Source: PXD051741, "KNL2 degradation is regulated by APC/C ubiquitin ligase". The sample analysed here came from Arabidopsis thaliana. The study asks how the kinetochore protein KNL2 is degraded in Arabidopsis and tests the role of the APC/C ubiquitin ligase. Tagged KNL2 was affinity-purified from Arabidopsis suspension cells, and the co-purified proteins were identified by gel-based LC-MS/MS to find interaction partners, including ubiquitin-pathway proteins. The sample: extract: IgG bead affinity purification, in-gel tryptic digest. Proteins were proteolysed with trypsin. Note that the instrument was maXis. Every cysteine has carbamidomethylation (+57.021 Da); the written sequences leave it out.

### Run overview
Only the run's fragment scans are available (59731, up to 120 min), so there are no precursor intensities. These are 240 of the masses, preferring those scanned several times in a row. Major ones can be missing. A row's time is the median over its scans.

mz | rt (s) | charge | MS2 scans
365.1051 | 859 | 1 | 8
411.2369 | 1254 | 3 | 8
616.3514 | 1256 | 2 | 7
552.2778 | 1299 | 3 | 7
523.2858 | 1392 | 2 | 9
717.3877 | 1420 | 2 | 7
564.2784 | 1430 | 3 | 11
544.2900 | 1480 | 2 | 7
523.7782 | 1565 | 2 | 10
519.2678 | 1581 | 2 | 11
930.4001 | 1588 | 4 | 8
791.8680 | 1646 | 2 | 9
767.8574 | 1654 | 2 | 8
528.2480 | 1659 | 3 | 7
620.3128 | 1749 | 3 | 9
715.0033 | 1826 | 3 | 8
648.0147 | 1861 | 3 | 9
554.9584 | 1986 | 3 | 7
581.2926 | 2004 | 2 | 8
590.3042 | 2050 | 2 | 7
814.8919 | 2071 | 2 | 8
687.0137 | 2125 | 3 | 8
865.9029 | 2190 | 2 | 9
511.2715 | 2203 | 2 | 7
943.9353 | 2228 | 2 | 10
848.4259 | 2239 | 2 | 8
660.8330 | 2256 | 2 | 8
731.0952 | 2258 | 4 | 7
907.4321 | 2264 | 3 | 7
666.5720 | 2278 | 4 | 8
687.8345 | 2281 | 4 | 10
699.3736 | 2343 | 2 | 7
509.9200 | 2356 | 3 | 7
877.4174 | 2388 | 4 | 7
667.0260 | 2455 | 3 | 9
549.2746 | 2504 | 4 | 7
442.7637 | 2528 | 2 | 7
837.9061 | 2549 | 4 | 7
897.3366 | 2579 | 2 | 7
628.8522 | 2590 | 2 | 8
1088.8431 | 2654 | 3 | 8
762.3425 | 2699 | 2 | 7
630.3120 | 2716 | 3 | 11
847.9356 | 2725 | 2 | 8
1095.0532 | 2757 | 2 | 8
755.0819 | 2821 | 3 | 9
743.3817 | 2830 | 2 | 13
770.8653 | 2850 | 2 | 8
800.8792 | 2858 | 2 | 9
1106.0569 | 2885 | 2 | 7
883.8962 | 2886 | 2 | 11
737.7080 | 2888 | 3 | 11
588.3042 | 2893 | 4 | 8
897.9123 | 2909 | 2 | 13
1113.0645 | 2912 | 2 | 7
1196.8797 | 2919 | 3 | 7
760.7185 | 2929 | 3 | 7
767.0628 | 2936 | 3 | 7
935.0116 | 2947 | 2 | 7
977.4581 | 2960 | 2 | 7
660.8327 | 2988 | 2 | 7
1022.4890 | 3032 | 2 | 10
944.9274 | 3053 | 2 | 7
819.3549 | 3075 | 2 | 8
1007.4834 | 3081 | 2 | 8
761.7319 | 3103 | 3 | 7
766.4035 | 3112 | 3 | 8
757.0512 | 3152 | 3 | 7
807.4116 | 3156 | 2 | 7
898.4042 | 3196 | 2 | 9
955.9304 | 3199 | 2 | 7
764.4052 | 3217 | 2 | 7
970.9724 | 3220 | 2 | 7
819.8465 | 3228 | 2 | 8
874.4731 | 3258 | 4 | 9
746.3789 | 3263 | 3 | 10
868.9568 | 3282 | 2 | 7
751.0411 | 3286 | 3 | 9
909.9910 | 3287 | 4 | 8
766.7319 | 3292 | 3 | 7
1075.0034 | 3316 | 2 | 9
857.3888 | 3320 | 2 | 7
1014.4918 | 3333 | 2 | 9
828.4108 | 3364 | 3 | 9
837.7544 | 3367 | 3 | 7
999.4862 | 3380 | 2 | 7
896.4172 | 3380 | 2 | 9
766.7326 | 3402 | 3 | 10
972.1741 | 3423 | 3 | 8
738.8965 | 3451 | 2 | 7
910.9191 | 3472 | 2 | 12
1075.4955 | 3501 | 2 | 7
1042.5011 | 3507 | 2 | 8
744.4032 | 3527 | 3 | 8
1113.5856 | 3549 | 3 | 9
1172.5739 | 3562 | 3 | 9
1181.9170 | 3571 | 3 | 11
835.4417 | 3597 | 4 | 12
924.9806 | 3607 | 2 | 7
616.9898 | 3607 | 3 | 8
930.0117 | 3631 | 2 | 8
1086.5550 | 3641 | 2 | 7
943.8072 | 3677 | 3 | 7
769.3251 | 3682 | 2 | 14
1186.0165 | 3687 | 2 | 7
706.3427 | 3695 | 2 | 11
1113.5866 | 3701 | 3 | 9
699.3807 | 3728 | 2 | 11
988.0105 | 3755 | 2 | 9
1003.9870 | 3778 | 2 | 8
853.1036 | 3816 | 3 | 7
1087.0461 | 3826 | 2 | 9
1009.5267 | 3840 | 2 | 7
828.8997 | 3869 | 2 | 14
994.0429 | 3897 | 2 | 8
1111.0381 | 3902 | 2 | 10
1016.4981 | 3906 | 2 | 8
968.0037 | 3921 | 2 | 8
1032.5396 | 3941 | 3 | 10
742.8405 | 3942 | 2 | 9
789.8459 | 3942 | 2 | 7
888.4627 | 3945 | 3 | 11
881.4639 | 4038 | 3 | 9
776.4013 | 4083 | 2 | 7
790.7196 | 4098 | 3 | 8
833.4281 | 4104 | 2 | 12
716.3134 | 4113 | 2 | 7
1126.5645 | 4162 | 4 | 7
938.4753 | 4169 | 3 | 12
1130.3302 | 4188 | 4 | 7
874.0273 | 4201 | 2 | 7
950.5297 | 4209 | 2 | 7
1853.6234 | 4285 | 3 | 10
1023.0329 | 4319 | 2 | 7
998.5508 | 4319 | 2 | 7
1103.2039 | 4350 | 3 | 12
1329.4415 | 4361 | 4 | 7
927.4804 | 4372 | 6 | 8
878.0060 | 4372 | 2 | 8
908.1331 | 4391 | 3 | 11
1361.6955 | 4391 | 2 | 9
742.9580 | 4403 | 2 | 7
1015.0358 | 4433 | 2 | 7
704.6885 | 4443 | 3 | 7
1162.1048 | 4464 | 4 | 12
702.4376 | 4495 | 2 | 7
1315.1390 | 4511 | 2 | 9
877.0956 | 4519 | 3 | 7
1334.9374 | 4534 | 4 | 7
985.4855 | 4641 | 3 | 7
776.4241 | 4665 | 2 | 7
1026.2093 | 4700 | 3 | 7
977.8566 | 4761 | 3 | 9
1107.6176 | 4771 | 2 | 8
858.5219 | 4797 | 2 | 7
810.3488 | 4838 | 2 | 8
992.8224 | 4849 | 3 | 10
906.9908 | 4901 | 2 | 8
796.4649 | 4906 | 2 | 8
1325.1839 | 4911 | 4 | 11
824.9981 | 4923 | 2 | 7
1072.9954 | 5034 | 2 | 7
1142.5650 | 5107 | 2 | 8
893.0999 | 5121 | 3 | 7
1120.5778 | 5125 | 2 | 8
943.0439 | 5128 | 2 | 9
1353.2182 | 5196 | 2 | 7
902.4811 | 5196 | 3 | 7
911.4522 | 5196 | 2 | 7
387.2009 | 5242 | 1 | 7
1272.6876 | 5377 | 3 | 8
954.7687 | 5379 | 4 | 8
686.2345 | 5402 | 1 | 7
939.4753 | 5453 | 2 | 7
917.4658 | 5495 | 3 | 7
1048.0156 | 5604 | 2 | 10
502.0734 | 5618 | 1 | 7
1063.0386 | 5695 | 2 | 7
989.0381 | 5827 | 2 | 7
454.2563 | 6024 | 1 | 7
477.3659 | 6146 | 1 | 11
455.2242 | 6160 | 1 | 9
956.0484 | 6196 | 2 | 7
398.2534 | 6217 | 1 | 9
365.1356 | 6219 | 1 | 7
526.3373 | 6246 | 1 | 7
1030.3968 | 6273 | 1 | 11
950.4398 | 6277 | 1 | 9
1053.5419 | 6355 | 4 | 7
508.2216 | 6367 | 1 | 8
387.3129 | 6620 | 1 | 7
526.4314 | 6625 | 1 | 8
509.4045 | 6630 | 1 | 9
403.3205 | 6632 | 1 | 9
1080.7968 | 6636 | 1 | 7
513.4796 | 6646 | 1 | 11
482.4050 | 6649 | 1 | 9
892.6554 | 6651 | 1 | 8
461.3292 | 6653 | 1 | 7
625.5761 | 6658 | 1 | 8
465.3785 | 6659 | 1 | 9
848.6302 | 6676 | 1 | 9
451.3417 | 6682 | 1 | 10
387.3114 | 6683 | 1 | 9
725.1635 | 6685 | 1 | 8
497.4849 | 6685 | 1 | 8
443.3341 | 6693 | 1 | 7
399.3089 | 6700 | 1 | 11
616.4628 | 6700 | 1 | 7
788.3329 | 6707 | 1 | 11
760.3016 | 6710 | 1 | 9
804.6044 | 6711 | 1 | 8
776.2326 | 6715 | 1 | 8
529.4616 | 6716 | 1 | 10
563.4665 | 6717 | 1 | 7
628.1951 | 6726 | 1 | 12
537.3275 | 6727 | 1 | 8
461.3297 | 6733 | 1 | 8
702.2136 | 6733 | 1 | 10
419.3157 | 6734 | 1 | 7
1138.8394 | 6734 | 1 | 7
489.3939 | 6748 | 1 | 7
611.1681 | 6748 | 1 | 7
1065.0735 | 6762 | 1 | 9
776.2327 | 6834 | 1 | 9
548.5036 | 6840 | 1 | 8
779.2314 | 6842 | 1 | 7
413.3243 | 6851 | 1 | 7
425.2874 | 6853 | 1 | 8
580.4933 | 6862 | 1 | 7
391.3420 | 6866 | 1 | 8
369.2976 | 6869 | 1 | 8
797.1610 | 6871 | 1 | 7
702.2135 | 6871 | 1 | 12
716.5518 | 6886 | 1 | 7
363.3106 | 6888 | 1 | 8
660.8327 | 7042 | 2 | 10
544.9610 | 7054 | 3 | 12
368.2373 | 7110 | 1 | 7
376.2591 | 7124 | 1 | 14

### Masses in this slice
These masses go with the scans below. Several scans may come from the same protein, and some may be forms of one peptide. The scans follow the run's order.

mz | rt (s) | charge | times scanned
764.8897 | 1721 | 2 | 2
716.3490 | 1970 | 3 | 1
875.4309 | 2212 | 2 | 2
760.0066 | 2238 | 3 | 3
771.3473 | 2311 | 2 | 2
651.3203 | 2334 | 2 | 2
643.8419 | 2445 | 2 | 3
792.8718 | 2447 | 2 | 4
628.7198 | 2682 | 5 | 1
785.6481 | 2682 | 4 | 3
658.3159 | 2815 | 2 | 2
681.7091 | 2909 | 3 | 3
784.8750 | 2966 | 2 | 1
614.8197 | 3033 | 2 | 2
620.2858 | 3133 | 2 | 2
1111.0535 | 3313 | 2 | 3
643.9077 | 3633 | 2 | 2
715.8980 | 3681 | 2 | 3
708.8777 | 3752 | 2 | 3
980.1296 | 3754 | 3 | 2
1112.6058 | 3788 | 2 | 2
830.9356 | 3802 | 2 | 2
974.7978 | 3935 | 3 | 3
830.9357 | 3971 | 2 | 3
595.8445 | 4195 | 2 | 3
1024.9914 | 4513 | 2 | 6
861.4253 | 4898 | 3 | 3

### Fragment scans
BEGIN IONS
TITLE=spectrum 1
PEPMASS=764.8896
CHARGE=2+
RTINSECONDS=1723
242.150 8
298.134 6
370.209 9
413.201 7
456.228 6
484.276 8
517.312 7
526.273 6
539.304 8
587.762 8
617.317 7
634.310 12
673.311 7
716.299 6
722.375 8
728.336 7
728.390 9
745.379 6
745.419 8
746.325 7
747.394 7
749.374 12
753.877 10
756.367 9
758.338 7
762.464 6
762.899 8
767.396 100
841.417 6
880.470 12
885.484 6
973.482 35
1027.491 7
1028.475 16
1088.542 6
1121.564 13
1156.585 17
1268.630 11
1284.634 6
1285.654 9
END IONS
Matched peaks:
mz,ion
617.317,y5
728.336,b7
756.367,p-NH3++
841.417,b8
1027.491,b10
1268.630,b12
Matches: {"ARDEAANLADQLNK": "good, 90%"}

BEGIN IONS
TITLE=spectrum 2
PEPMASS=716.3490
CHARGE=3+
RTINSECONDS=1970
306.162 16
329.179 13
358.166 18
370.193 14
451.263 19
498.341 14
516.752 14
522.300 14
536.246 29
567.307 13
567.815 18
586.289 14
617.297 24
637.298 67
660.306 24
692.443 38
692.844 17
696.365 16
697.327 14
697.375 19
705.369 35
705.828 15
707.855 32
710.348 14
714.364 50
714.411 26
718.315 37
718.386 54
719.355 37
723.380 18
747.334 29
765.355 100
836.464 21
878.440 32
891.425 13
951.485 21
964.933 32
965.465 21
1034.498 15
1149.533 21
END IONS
Matched peaks:
mz,ion
306.162,y2
329.179,int SIQ
451.263,b4
522.300,b5
536.246,y4
637.298,y5
705.369,b7-H2O
710.348,p-H2O+++
723.380,b7
747.334,y6-H2O
765.355,y6
836.464,b8
878.440,y7
951.485,b9
965.465,y8
1034.498,y9-H2O
Matches: {"LSHLASNIDSGSSIQTTEMR": "firm, 99%"}

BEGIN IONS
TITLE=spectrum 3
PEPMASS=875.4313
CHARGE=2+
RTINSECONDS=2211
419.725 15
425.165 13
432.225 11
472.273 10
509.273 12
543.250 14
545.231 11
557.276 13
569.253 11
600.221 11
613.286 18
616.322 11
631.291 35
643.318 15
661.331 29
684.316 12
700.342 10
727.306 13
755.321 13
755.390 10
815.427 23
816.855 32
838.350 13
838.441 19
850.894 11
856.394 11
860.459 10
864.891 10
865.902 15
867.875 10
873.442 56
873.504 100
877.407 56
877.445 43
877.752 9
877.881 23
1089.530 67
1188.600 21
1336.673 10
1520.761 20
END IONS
Matched peaks:
mz,ion
545.231,b6-NH3
643.318,b7-H2O
661.331,b7
700.342,b8-H2O
1089.530,y10
1188.600,y11
1520.761,y15
Matches: {"TQGGAFVGTDGLQFSHK": "tentative, 60%", "something else": "tentative, 40%"}

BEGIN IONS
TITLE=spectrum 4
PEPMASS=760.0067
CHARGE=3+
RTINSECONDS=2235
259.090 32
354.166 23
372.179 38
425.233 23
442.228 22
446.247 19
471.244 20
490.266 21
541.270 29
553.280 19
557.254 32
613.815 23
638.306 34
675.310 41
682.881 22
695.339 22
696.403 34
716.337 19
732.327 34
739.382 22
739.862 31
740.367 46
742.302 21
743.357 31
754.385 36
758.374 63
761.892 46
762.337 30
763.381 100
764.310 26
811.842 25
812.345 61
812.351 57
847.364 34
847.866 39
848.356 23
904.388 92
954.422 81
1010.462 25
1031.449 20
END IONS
Matched peaks:
mz,ion
259.090,b2
354.166,b3-H2O
372.179,b3
471.244,b4
638.306,b6-H2O
811.842,y14++
812.351,y7
847.364,y15++
847.866,y15++ M+1
904.388,y16++
954.422,b9-H2O
1010.462,y18++
Matches: {"EEIVNACGVEDIHDGTNYSR": "good, 90%"}

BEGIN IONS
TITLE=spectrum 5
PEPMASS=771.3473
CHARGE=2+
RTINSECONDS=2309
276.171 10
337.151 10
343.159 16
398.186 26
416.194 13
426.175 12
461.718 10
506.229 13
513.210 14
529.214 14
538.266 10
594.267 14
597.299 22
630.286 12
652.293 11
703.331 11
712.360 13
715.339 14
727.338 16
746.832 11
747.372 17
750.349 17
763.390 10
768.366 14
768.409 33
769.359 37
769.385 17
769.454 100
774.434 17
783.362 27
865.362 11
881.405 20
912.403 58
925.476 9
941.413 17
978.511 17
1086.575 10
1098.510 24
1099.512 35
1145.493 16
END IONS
Matched peaks:
mz,ion
426.175,b4-H2O
513.210,b5-H2O
597.299,y5
630.286,b6
783.362,y7
912.403,y8
1098.510,y10
Matches: {"EAGWSVEADGTTYR": "good, 90%"}

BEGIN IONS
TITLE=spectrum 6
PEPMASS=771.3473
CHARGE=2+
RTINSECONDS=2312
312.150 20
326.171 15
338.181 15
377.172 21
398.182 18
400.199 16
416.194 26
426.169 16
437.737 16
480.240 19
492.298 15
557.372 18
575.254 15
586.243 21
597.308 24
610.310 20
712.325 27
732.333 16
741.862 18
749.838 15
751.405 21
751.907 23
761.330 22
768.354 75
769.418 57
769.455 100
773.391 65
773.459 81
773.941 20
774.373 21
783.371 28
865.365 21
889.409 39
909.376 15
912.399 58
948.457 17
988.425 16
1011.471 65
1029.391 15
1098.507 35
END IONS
The same precursor as scan 5 and at about the same time. Shared peaks include that scan's y5, y7, y8 and y10.
Matched peaks:
mz,ion
338.181,y2
597.308,y5
712.325,y6
783.371,y7
912.399,y8
1011.471,y9
1098.507,y10
Matches: {"EAGWSVEADGTTYR": "firm, 99%"}

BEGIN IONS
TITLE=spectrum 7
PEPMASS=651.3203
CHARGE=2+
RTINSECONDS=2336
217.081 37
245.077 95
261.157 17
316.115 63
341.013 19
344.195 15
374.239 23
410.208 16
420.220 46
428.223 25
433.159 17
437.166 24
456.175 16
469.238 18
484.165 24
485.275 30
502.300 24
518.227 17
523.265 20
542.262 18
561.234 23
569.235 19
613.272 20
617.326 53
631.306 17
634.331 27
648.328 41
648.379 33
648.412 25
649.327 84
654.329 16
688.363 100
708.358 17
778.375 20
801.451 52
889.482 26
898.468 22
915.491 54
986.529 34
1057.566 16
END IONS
Matched peaks:
mz,ion
217.081,a2
245.077,b2
261.157,y2
316.115,b3
374.239,y3
484.165,b5-NH3
485.275,y4-NH3
502.300,y4
617.326,y5
688.363,y6
801.451,y7
898.468,y8-NH3
915.491,y8
986.529,y9
1057.566,y10
Matches: {"DEAANLADQLNK": "firm, 99%"}

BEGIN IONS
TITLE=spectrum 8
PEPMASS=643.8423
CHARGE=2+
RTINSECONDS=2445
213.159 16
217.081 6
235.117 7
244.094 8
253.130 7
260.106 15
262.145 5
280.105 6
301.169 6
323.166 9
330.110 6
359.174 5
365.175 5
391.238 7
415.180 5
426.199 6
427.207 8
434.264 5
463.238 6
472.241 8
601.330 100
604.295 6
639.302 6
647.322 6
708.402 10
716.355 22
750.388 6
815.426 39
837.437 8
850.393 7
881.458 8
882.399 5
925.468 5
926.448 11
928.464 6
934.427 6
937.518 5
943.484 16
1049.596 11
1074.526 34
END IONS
Matched peaks:
mz,ion
213.159,b2
260.106,int MQ
301.169,y5++
359.174,int VMQ
463.238,y8-H2O++
472.241,y8++
601.330,y5
716.355,y6
815.426,y7
925.468,y8-H2O
926.448,y8-NH3
943.484,y8
1074.526,y9
Matches: {"IVMQVDPELSR": "firm, 99%"}

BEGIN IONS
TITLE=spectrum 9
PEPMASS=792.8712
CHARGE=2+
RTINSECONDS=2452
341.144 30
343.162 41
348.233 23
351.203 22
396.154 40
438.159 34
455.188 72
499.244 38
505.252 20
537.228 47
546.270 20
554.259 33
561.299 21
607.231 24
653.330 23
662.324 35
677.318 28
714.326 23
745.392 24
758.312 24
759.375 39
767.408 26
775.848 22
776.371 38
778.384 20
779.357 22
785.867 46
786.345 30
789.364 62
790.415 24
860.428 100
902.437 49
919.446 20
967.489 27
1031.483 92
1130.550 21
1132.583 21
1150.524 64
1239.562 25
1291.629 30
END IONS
Matched peaks:
mz,ion
341.144,b3
343.162,int ENV
438.159,b4-NH3
455.188,b4
537.228,b5-NH3
554.259,b5
778.384,b7-H2O
779.357,b7-NH3
789.364,y6
902.437,y7
967.489,y8-CH4SO
1031.483,y8
1130.550,y9
Matches: {"NPENVELYQFM(+15.99)GK": "good, 90%"}

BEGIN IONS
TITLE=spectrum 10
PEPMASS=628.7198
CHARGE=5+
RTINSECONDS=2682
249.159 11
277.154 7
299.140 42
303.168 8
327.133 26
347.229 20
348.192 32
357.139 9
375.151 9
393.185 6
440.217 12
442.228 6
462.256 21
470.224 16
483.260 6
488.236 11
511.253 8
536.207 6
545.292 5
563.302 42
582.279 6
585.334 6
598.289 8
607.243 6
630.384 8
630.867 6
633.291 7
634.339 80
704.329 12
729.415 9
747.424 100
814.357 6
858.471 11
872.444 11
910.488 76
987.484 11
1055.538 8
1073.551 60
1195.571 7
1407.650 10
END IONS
Matched peaks:
mz,ion
585.334,y5
598.289,y11++
704.329,y13++
872.444,y8
987.484,y9
1195.571,y11
1407.650,y13
Matches: {"VLSFIAKPDNAGYGSVIPDAHDAESHSLTK": "tentative, 60%", "something else": "tentative, 40%"}
Probable second peptide in the scan: AIYYLATDSLK (2+, m/z 629.34): y3 347.229, b3 348.192, y4 462.256, b4 511.253, y5 563.302, y6 634.339, y7 747.424, y8 910.488, y9 1073.551

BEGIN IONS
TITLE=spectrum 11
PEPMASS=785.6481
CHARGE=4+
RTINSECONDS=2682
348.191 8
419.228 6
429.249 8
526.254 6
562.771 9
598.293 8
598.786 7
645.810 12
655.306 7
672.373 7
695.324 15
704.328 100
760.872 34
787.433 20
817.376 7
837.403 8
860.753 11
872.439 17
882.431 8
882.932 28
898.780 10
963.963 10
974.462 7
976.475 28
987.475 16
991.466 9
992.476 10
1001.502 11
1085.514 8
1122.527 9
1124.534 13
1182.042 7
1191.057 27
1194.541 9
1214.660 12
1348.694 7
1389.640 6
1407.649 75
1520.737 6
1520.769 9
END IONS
Matched peaks:
mz,ion
348.191,int LSF
419.228,int SFIA
429.249,b4-H2O
562.771,y10++
598.293,y11++
672.373,y6
695.324,y13-H2O++
704.328,y13++
760.872,y14++
860.753,y25+++
872.439,y8
882.431,y17++
963.963,y18++
976.475,y28+++
987.475,y9
992.476,y19++
1124.534,y10
1182.042,y23-H2O++
1191.057,y23++
1389.640,y13-H2O
1407.649,y13
1520.737,y14
1520.769,b15
Matches: {"VLSFIAKPDNAGYGSVIPDAHDAESHSLTK": "good, 90%"}

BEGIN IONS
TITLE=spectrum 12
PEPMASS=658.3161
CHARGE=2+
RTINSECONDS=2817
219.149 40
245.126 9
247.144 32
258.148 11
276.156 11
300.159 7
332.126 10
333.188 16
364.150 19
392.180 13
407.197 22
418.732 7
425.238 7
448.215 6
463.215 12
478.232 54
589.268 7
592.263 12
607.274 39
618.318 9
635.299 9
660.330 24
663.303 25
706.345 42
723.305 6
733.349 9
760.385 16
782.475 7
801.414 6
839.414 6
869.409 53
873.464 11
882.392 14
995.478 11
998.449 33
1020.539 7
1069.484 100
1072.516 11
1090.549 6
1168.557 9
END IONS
Matched peaks:
mz,ion
219.149,a2
247.144,b2
258.148,y2-H2O
276.156,y2
332.126,int EAM
364.150,int AEY
392.180,int EYV
407.197,y3
478.232,y4
589.268,y5-H2O
607.274,y5
706.345,y6
869.409,y7
998.449,y8
1069.484,y9
1168.557,y10
Matches: {"FVAEYVEAMEK": "firm, 99%"}

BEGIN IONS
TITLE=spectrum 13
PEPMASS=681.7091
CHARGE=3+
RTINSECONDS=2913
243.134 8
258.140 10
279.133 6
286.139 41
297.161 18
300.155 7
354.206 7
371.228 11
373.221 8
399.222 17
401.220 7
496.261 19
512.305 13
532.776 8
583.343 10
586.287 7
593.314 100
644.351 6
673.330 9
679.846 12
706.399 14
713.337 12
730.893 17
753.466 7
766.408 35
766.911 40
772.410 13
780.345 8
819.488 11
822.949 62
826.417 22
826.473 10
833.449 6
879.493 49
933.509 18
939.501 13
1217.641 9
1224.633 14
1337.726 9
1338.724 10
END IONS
Matched peaks:
mz,ion
286.139,b3
297.161,y5++
371.228,a4
399.222,b4
496.261,y4
512.305,b5
583.343,b6
593.314,y5
706.399,y6
730.893,y12++
766.408,y13++
766.911,y13++ M+1
819.488,y7
826.473,b8
879.493,y15++
1217.641,y10
1224.633,b11
1337.726,b12
1338.724,b12 M+1
Matches: {"GEVLLASRPWDILPPSHR": "firm, 99%"}

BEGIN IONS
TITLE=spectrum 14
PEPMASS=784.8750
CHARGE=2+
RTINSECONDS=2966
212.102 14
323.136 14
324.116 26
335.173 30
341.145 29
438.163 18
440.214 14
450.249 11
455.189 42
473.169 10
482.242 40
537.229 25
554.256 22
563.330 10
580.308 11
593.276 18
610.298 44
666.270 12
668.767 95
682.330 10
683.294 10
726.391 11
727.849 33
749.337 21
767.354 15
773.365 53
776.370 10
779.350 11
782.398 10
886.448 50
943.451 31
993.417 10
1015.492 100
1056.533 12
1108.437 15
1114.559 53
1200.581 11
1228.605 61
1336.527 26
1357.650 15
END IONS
Relative to scan 9, the neutral mass is about 15.99 Da lighter. Shared peaks include scan 9's b3, b4 and b5. Moved by the same mass: that scan's y6 to 773.365, y7 to 886.448, y8 to 1015.492, y9 to 1114.559.
Matched peaks:
mz,ion
212.102,b2
323.136,b3-H2O
324.116,b3-NH3
335.173,y3
341.145,b3
438.163,b4-NH3
440.214,int PENV
455.189,b4
482.242,y4
537.229,b5-NH3
554.256,b5
593.276,y5-NH3
610.298,y5
666.270,b6-NH3
683.294,b6
727.849,y12++
773.365,y6
776.370,p-NH3++
779.350,b7-NH3
886.448,y7
1015.492,y8
1114.559,y9
1228.605,y10
1357.650,y11
Matches: {"NPENVELYQFMGK": "firm, 99%"}
Probable second peptide in the scan: AIHQIYNQDASGLSFEELYR (3+, m/z 785.38): b5 563.330, y4 580.308, b6 726.391, y7 943.451, y8 1056.533, y10 1200.581

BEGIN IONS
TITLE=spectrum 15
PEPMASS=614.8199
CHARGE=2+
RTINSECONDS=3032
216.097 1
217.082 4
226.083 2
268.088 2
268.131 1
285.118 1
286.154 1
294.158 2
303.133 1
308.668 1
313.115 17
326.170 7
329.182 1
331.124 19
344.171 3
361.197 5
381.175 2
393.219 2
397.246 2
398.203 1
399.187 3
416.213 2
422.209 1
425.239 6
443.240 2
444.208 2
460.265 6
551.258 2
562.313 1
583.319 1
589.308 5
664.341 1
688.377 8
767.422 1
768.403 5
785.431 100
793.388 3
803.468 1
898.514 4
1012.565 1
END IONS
Matched peaks:
mz,ion
216.097,int TN
217.082,b2
286.154,int VW
303.133,a3
313.115,b3-H2O
326.170,int PVE
329.182,int TNI
331.124,b3
344.171,y2-NH3
361.197,y2
393.219,y6++
416.213,a4
425.239,int PVEV
443.240,y3-NH3
444.208,b4
460.265,y3
589.308,y4
688.377,y5
767.422,y6-H2O
768.403,y6-NH3
785.431,y6
898.514,y7
1012.565,y8
Matches: {"DTNIPVEVWR": "firm, 99%"}

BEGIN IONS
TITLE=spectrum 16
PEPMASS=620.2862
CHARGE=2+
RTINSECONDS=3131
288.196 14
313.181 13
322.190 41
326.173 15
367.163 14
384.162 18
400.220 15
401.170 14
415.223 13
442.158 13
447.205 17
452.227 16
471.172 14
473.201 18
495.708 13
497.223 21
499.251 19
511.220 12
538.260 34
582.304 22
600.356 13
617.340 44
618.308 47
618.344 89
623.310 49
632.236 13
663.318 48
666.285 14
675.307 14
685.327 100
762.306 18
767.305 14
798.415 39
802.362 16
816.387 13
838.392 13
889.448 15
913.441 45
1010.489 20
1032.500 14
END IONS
Matched peaks:
mz,ion
326.173,int PDI
442.158,b4
511.220,int FFTD
538.260,y4
685.327,y5
798.415,y6
913.441,y7
1010.489,y8
Matches: {"DNPDIFFTDR": "firm, 99%"}

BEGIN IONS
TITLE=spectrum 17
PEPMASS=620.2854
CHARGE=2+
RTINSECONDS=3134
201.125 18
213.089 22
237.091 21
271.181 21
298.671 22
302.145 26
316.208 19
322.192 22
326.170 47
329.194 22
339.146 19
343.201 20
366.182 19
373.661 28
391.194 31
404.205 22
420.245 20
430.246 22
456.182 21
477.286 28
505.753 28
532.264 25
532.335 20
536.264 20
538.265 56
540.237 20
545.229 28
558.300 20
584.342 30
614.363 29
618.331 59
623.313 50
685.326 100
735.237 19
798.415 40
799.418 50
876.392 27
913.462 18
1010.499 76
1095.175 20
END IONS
Same precursor as scan 16 and at about the same time. Shared peaks include that scan's y4, y5, y6 and y8.
Matched peaks:
mz,ion
326.170,int PDI
391.194,y3
505.753,y8++
538.265,y4
685.326,y5
798.415,y6
1010.499,y8
Matches: {"DNPDIFFTDR": "firm, 99%"}

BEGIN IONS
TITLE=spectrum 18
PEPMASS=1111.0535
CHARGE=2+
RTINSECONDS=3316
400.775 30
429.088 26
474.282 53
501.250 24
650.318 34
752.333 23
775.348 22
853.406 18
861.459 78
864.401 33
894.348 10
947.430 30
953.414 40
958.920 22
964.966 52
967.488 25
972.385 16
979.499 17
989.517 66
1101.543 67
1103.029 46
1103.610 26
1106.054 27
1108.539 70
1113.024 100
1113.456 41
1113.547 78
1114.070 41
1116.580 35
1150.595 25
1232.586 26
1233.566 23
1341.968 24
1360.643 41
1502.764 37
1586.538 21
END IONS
Matched peaks:
mz,ion
474.282,y3
861.459,y7
967.488,y17++
989.517,y8
1232.586,b12
1360.643,b13
1502.764,y13
Matches: {"TSVTGSWSQNAIQTTNAWLR": "good, 90%"}

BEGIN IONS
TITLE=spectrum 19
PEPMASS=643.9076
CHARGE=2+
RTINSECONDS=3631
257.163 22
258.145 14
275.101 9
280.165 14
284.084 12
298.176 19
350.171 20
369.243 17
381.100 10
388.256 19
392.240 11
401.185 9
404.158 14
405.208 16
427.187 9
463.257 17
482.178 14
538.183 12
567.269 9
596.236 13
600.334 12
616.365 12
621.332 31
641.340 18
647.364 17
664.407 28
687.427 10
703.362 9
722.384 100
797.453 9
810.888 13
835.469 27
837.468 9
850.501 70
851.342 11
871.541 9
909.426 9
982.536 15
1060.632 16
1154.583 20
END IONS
Matched peaks:
mz,ion
257.163,y2-H2O
258.145,y2-NH3
280.165,int PIS-H2O
298.176,int PIS
350.171,int SVY
388.256,y3
463.257,int ISVY
647.364,y5-NH3
664.407,y5
850.501,y7
1060.632,y9
Matches: {"LLPISVYLLQK": "good, 90%"}

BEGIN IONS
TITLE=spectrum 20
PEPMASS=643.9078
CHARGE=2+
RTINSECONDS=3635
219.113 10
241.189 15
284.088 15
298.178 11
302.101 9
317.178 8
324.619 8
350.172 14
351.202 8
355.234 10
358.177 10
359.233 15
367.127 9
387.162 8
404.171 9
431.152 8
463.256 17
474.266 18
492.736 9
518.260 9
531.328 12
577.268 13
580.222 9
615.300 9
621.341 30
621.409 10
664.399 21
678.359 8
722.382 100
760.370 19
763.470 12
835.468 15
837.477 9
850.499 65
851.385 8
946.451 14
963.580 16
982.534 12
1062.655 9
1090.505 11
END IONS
Matched peaks:
mz,ion
664.399,y5
763.470,y6
850.499,y7
963.580,y8
Matches: {"LLPISVYLLQK": "good, 90%"}

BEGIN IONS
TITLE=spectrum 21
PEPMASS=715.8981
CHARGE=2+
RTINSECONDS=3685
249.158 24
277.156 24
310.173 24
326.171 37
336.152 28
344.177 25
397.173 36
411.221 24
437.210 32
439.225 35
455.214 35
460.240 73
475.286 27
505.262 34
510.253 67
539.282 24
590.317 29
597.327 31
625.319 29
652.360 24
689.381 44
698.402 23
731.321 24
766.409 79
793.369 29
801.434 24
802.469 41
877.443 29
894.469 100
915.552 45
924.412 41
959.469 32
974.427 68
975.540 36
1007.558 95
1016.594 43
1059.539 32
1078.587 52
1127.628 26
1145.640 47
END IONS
Matched peaks:
mz,ion
475.286,y4
590.317,y5
689.381,y6
802.469,y7
915.552,y8
1016.594,y9
1127.628,y10-H2O
1145.640,y10
Matches: {"VWETLLVDLNTK": "firm, 99%"}

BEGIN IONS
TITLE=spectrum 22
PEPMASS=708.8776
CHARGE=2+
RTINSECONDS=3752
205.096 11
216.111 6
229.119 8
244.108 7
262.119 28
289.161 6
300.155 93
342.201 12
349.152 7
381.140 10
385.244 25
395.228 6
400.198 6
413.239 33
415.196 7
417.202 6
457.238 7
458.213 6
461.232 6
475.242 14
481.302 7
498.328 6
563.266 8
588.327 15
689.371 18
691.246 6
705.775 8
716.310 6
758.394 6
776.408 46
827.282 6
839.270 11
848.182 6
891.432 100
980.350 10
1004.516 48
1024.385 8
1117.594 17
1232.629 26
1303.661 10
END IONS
Matched peaks:
mz,ion
229.119,int DL
289.161,y2
300.155,b3
342.201,int DLL
385.244,a4
395.228,b4-H2O
413.239,b4
458.213,y3-NH3
475.242,y3
588.327,y4
689.371,y5
758.394,y6-H2O
776.408,y6
891.432,y7
1004.516,y8
1117.594,y9
1232.629,y10
1303.661,y11
Matches: {"LADLLDSTLWNR": "firm, 99%"}

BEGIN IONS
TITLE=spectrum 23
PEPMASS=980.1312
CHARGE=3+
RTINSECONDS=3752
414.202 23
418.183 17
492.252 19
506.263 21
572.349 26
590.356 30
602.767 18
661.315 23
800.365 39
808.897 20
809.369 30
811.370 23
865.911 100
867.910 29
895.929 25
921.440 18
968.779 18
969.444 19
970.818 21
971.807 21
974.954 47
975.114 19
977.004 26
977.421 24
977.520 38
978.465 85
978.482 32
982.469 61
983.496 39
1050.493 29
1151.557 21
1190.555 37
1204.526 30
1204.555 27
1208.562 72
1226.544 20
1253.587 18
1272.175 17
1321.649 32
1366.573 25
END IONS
Matched peaks:
mz,ion
602.767,b10++
661.315,y11++
800.365,b14-H2O++
809.369,b14++
811.370,b7
865.911,b15++
867.910,y15++
921.440,y7
1050.493,y8
1151.557,y9
1190.555,y10-H2O
1204.555,b10
1208.562,y10
1321.649,y11
Matches: {"DNVPFHTVM(+15.99)FPSTQLGTEENWTLMK": "good, 90%"}

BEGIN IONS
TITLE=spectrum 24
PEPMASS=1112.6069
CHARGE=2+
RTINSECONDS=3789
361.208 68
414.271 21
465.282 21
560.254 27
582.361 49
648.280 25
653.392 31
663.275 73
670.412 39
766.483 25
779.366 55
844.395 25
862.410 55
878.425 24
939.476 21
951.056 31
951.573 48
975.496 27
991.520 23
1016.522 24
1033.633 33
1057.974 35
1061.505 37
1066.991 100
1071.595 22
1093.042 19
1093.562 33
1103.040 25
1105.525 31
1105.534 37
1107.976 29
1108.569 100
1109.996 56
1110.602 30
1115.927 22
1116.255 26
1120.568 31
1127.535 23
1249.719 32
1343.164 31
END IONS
Matched peaks:
mz,ion
414.271,y4
582.361,y6
648.280,b5
653.392,y7
766.483,y8
844.395,b7-H2O
862.410,b7
951.056,y19++
975.496,b8
1033.633,y11
1249.719,y13
Matches: {"YCPNLTIIDTPGLIAPAPGLK": "good, 90%"}

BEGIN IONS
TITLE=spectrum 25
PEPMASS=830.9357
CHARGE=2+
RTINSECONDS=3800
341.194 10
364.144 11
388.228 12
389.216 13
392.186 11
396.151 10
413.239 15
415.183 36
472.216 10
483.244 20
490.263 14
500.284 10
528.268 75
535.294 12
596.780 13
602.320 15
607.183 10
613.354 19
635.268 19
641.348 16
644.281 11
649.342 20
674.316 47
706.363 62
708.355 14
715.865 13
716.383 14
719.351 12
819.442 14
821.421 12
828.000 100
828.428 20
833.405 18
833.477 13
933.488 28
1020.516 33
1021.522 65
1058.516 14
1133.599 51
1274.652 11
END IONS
Matched peaks:
mz,ion
388.228,y3
413.239,int GELL
415.183,b4
528.268,b5
535.294,y4
613.354,a6
641.348,b6
649.342,y5
706.363,y6
708.355,y13-NH3++
819.442,y7
933.488,y8
1020.516,y9
1133.599,y10
Matches: {"LN(+0.98)GELLSNLGNFVNR": "good, 95%"}

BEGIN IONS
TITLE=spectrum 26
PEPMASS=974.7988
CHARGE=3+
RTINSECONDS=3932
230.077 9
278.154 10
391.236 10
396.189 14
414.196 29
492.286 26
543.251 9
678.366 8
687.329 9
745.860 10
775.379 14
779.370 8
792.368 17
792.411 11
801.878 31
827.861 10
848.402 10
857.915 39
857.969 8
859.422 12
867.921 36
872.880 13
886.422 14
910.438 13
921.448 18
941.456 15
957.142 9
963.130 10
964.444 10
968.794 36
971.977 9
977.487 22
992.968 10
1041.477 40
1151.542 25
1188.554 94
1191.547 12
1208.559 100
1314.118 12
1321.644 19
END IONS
Against scan 23, this peptide measures about 16.00 Da lighter. Shared peaks include that scan's y7, y9, y10, y11 and y15++. Moved by the same mass, divided by the ion's charge: scan 23's b10 to 1188.554, b15++ to 857.915.
Matched peaks:
mz,ion
230.077,b2
278.154,y2
391.236,y3
414.196,int PSTQ
492.286,y4
678.366,y5
775.379,y6-NH3
792.368,b14-H2O++
792.411,y6
857.915,b15++
859.422,y15-NH3++
867.921,y15++
886.422,b16++
910.438,b8
921.448,y7
941.456,y16++
968.794,p-H2O+++
992.968,b18-NH3++
1041.477,b9
1151.542,y9
1188.554,b10
1191.547,y10-NH3
1208.559,y10
1314.118,b23-H2O++
1321.644,y11
Matches: {"DNVPFHTVMFPSTQLGTEENWTLMK": "firm, 99%"}

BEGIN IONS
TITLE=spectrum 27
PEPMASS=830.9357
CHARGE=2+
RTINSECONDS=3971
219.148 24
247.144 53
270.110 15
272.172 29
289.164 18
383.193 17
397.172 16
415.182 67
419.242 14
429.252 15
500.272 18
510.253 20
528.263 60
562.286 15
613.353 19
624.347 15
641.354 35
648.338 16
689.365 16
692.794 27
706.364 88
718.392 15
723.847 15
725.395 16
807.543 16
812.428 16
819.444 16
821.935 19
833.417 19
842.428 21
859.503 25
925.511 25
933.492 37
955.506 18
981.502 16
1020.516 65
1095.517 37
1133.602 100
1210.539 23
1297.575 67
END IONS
Same precursor as scan 25, but 3 min later. Shared peaks include that scan's b4, b5, b6, y6, y7, y8, y9 and y10.
Matched peaks:
mz,ion
219.148,int FV-CO
247.144,int FV
289.164,y2
397.172,b4-H2O
415.182,b4
500.272,a5
510.253,b5-H2O
528.263,b5
613.353,a6
641.354,b6
706.364,y6
819.444,y7
821.935,p-H2O++
842.428,b8
933.492,y8
955.506,b9
1020.516,y9
1133.602,y10
Matches: {"LN(+0.98)GELLSNLGNFVNR": "firm, 98%"}

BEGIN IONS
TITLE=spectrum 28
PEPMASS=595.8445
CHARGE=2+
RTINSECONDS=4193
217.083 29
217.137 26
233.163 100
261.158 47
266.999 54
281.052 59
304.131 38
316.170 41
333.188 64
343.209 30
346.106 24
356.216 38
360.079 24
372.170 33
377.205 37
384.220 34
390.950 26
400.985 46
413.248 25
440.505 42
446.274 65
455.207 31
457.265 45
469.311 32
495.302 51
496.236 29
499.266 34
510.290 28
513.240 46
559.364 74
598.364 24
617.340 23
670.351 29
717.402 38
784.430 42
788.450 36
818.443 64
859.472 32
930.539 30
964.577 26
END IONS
Matched peaks:
mz,ion
233.163,a2
261.158,b2
316.170,y2-NH3
333.188,y2
356.216,int ELL
446.274,y3
559.364,y4
930.539,y7
Matches: {"LFLEELLWK": "firm, 98%"}

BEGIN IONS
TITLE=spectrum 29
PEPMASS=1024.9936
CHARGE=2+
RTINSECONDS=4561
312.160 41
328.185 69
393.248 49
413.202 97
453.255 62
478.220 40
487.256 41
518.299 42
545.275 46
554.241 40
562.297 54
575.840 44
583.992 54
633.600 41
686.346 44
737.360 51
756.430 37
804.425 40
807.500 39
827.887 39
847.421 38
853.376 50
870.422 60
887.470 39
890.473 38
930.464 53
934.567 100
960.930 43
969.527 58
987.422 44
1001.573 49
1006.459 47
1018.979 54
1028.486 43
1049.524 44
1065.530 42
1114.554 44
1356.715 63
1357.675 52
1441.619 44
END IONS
Matched peaks: no ion series assigned
Matches: no confident match

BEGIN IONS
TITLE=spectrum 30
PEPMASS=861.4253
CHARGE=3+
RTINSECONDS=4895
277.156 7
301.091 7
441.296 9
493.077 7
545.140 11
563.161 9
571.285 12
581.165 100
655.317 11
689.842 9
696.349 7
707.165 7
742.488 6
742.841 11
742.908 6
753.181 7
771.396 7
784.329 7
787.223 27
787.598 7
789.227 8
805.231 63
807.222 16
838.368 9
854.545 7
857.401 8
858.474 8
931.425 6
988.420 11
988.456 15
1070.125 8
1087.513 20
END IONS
Matched peaks:
mz,ion
931.425,y9
988.456,y10
1087.513,y11
Matches: {"EITPDPLTEALESVVGGDNDQLGGR": "tentative, 60%", "something else": "tentative, 40%"}

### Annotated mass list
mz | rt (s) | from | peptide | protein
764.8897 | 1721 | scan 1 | ARDEAANLADQLNK | At4g13780
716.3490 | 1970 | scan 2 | LSHLASNIDSGSSIQTTEMR | ARC5
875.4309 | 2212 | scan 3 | TQGGAFVGTDGLQFSHK (uncertain) | ARC5, if the peptide is right
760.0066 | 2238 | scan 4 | EEIVNACGVEDIHDGTNYSR | ARC5
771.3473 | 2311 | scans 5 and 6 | EAGWSVEADGTTYR | BAM8
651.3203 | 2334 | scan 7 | DEAANLADQLNK | At4g13780
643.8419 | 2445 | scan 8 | IVMQVDPELSR | ARC5
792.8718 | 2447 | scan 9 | NPENVELYQFM(+15.99)GK | At4g13780
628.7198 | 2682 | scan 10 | VLSFIAKPDNAGYGSVIPDAHDAESHSLTK (uncertain) | At4g13780, if the peptide is right
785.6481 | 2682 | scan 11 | VLSFIAKPDNAGYGSVIPDAHDAESHSLTK | At4g13780
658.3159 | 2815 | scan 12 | FVAEYVEAMEK | At4g13780
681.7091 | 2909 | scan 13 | GEVLLASRPWDILPPSHR | At4g13780
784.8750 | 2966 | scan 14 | NPENVELYQFMGK | At4g13780
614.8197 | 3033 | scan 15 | DTNIPVEVWR | At4g13780
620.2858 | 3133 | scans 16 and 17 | DNPDIFFTDR | BAM8
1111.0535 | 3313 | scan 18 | TSVTGSWSQNAIQTTNAWLR | At4g13780
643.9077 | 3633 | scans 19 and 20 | LLPISVYLLQK | ARC5
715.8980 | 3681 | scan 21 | VWETLLVDLNTK | At4g13780
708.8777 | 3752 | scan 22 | LADLLDSTLWNR | ARC5
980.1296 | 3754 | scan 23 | DNVPFHTVM(+15.99)FPSTQLGTEENWTLMK | At4g13780
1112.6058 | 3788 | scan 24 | YCPNLTIIDTPGLIAPAPGLK | ARC5
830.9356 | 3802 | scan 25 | LN(+0.98)GELLSNLGNFVNR | At4g13780
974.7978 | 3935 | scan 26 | DNVPFHTVMFPSTQLGTEENWTLMK | At4g13780
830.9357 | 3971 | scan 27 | LN(+0.98)GELLSNLGNFVNR | At4g13780
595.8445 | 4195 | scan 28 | LFLEELLWK | ARC5
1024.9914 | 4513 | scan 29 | not assigned | -
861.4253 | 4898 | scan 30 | EITPDPLTEALESVVGGDNDQLGGR (uncertain) | F13K23.5, if the peptide is right

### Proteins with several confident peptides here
- Scans 1, 7, 9, 11, 12, 13, 14, 15, 18, 21, 23, 25, 26 and 27: 11 peptides of Methionine--tRNA ligase, cytoplasmic (At4g13780, Q9SVN5). These scans cover residues 223-242, 297-334, 364-373, 397-441, 450-460, 543-560, 592-605 and 756-767 of its 797 residues. Scan 10 may belong here too.
- Scans 2, 4, 8, 19, 20, 22, 24 and 28: 7 peptides of Dynamin-like protein ARC5 (ARC5, Q84N64). These scans cover residues 152-172, 215-225, 328-336, 467-486, 518-528 and 628-659 of its 777 residues. Scan 3 may belong here too.
- Scans 5, 6, 16 and 17: 2 peptides of Beta-amylase 8 (BAM8, Q9FH80). These scans cover residues 138-151 and 360-369 of its 689 residues.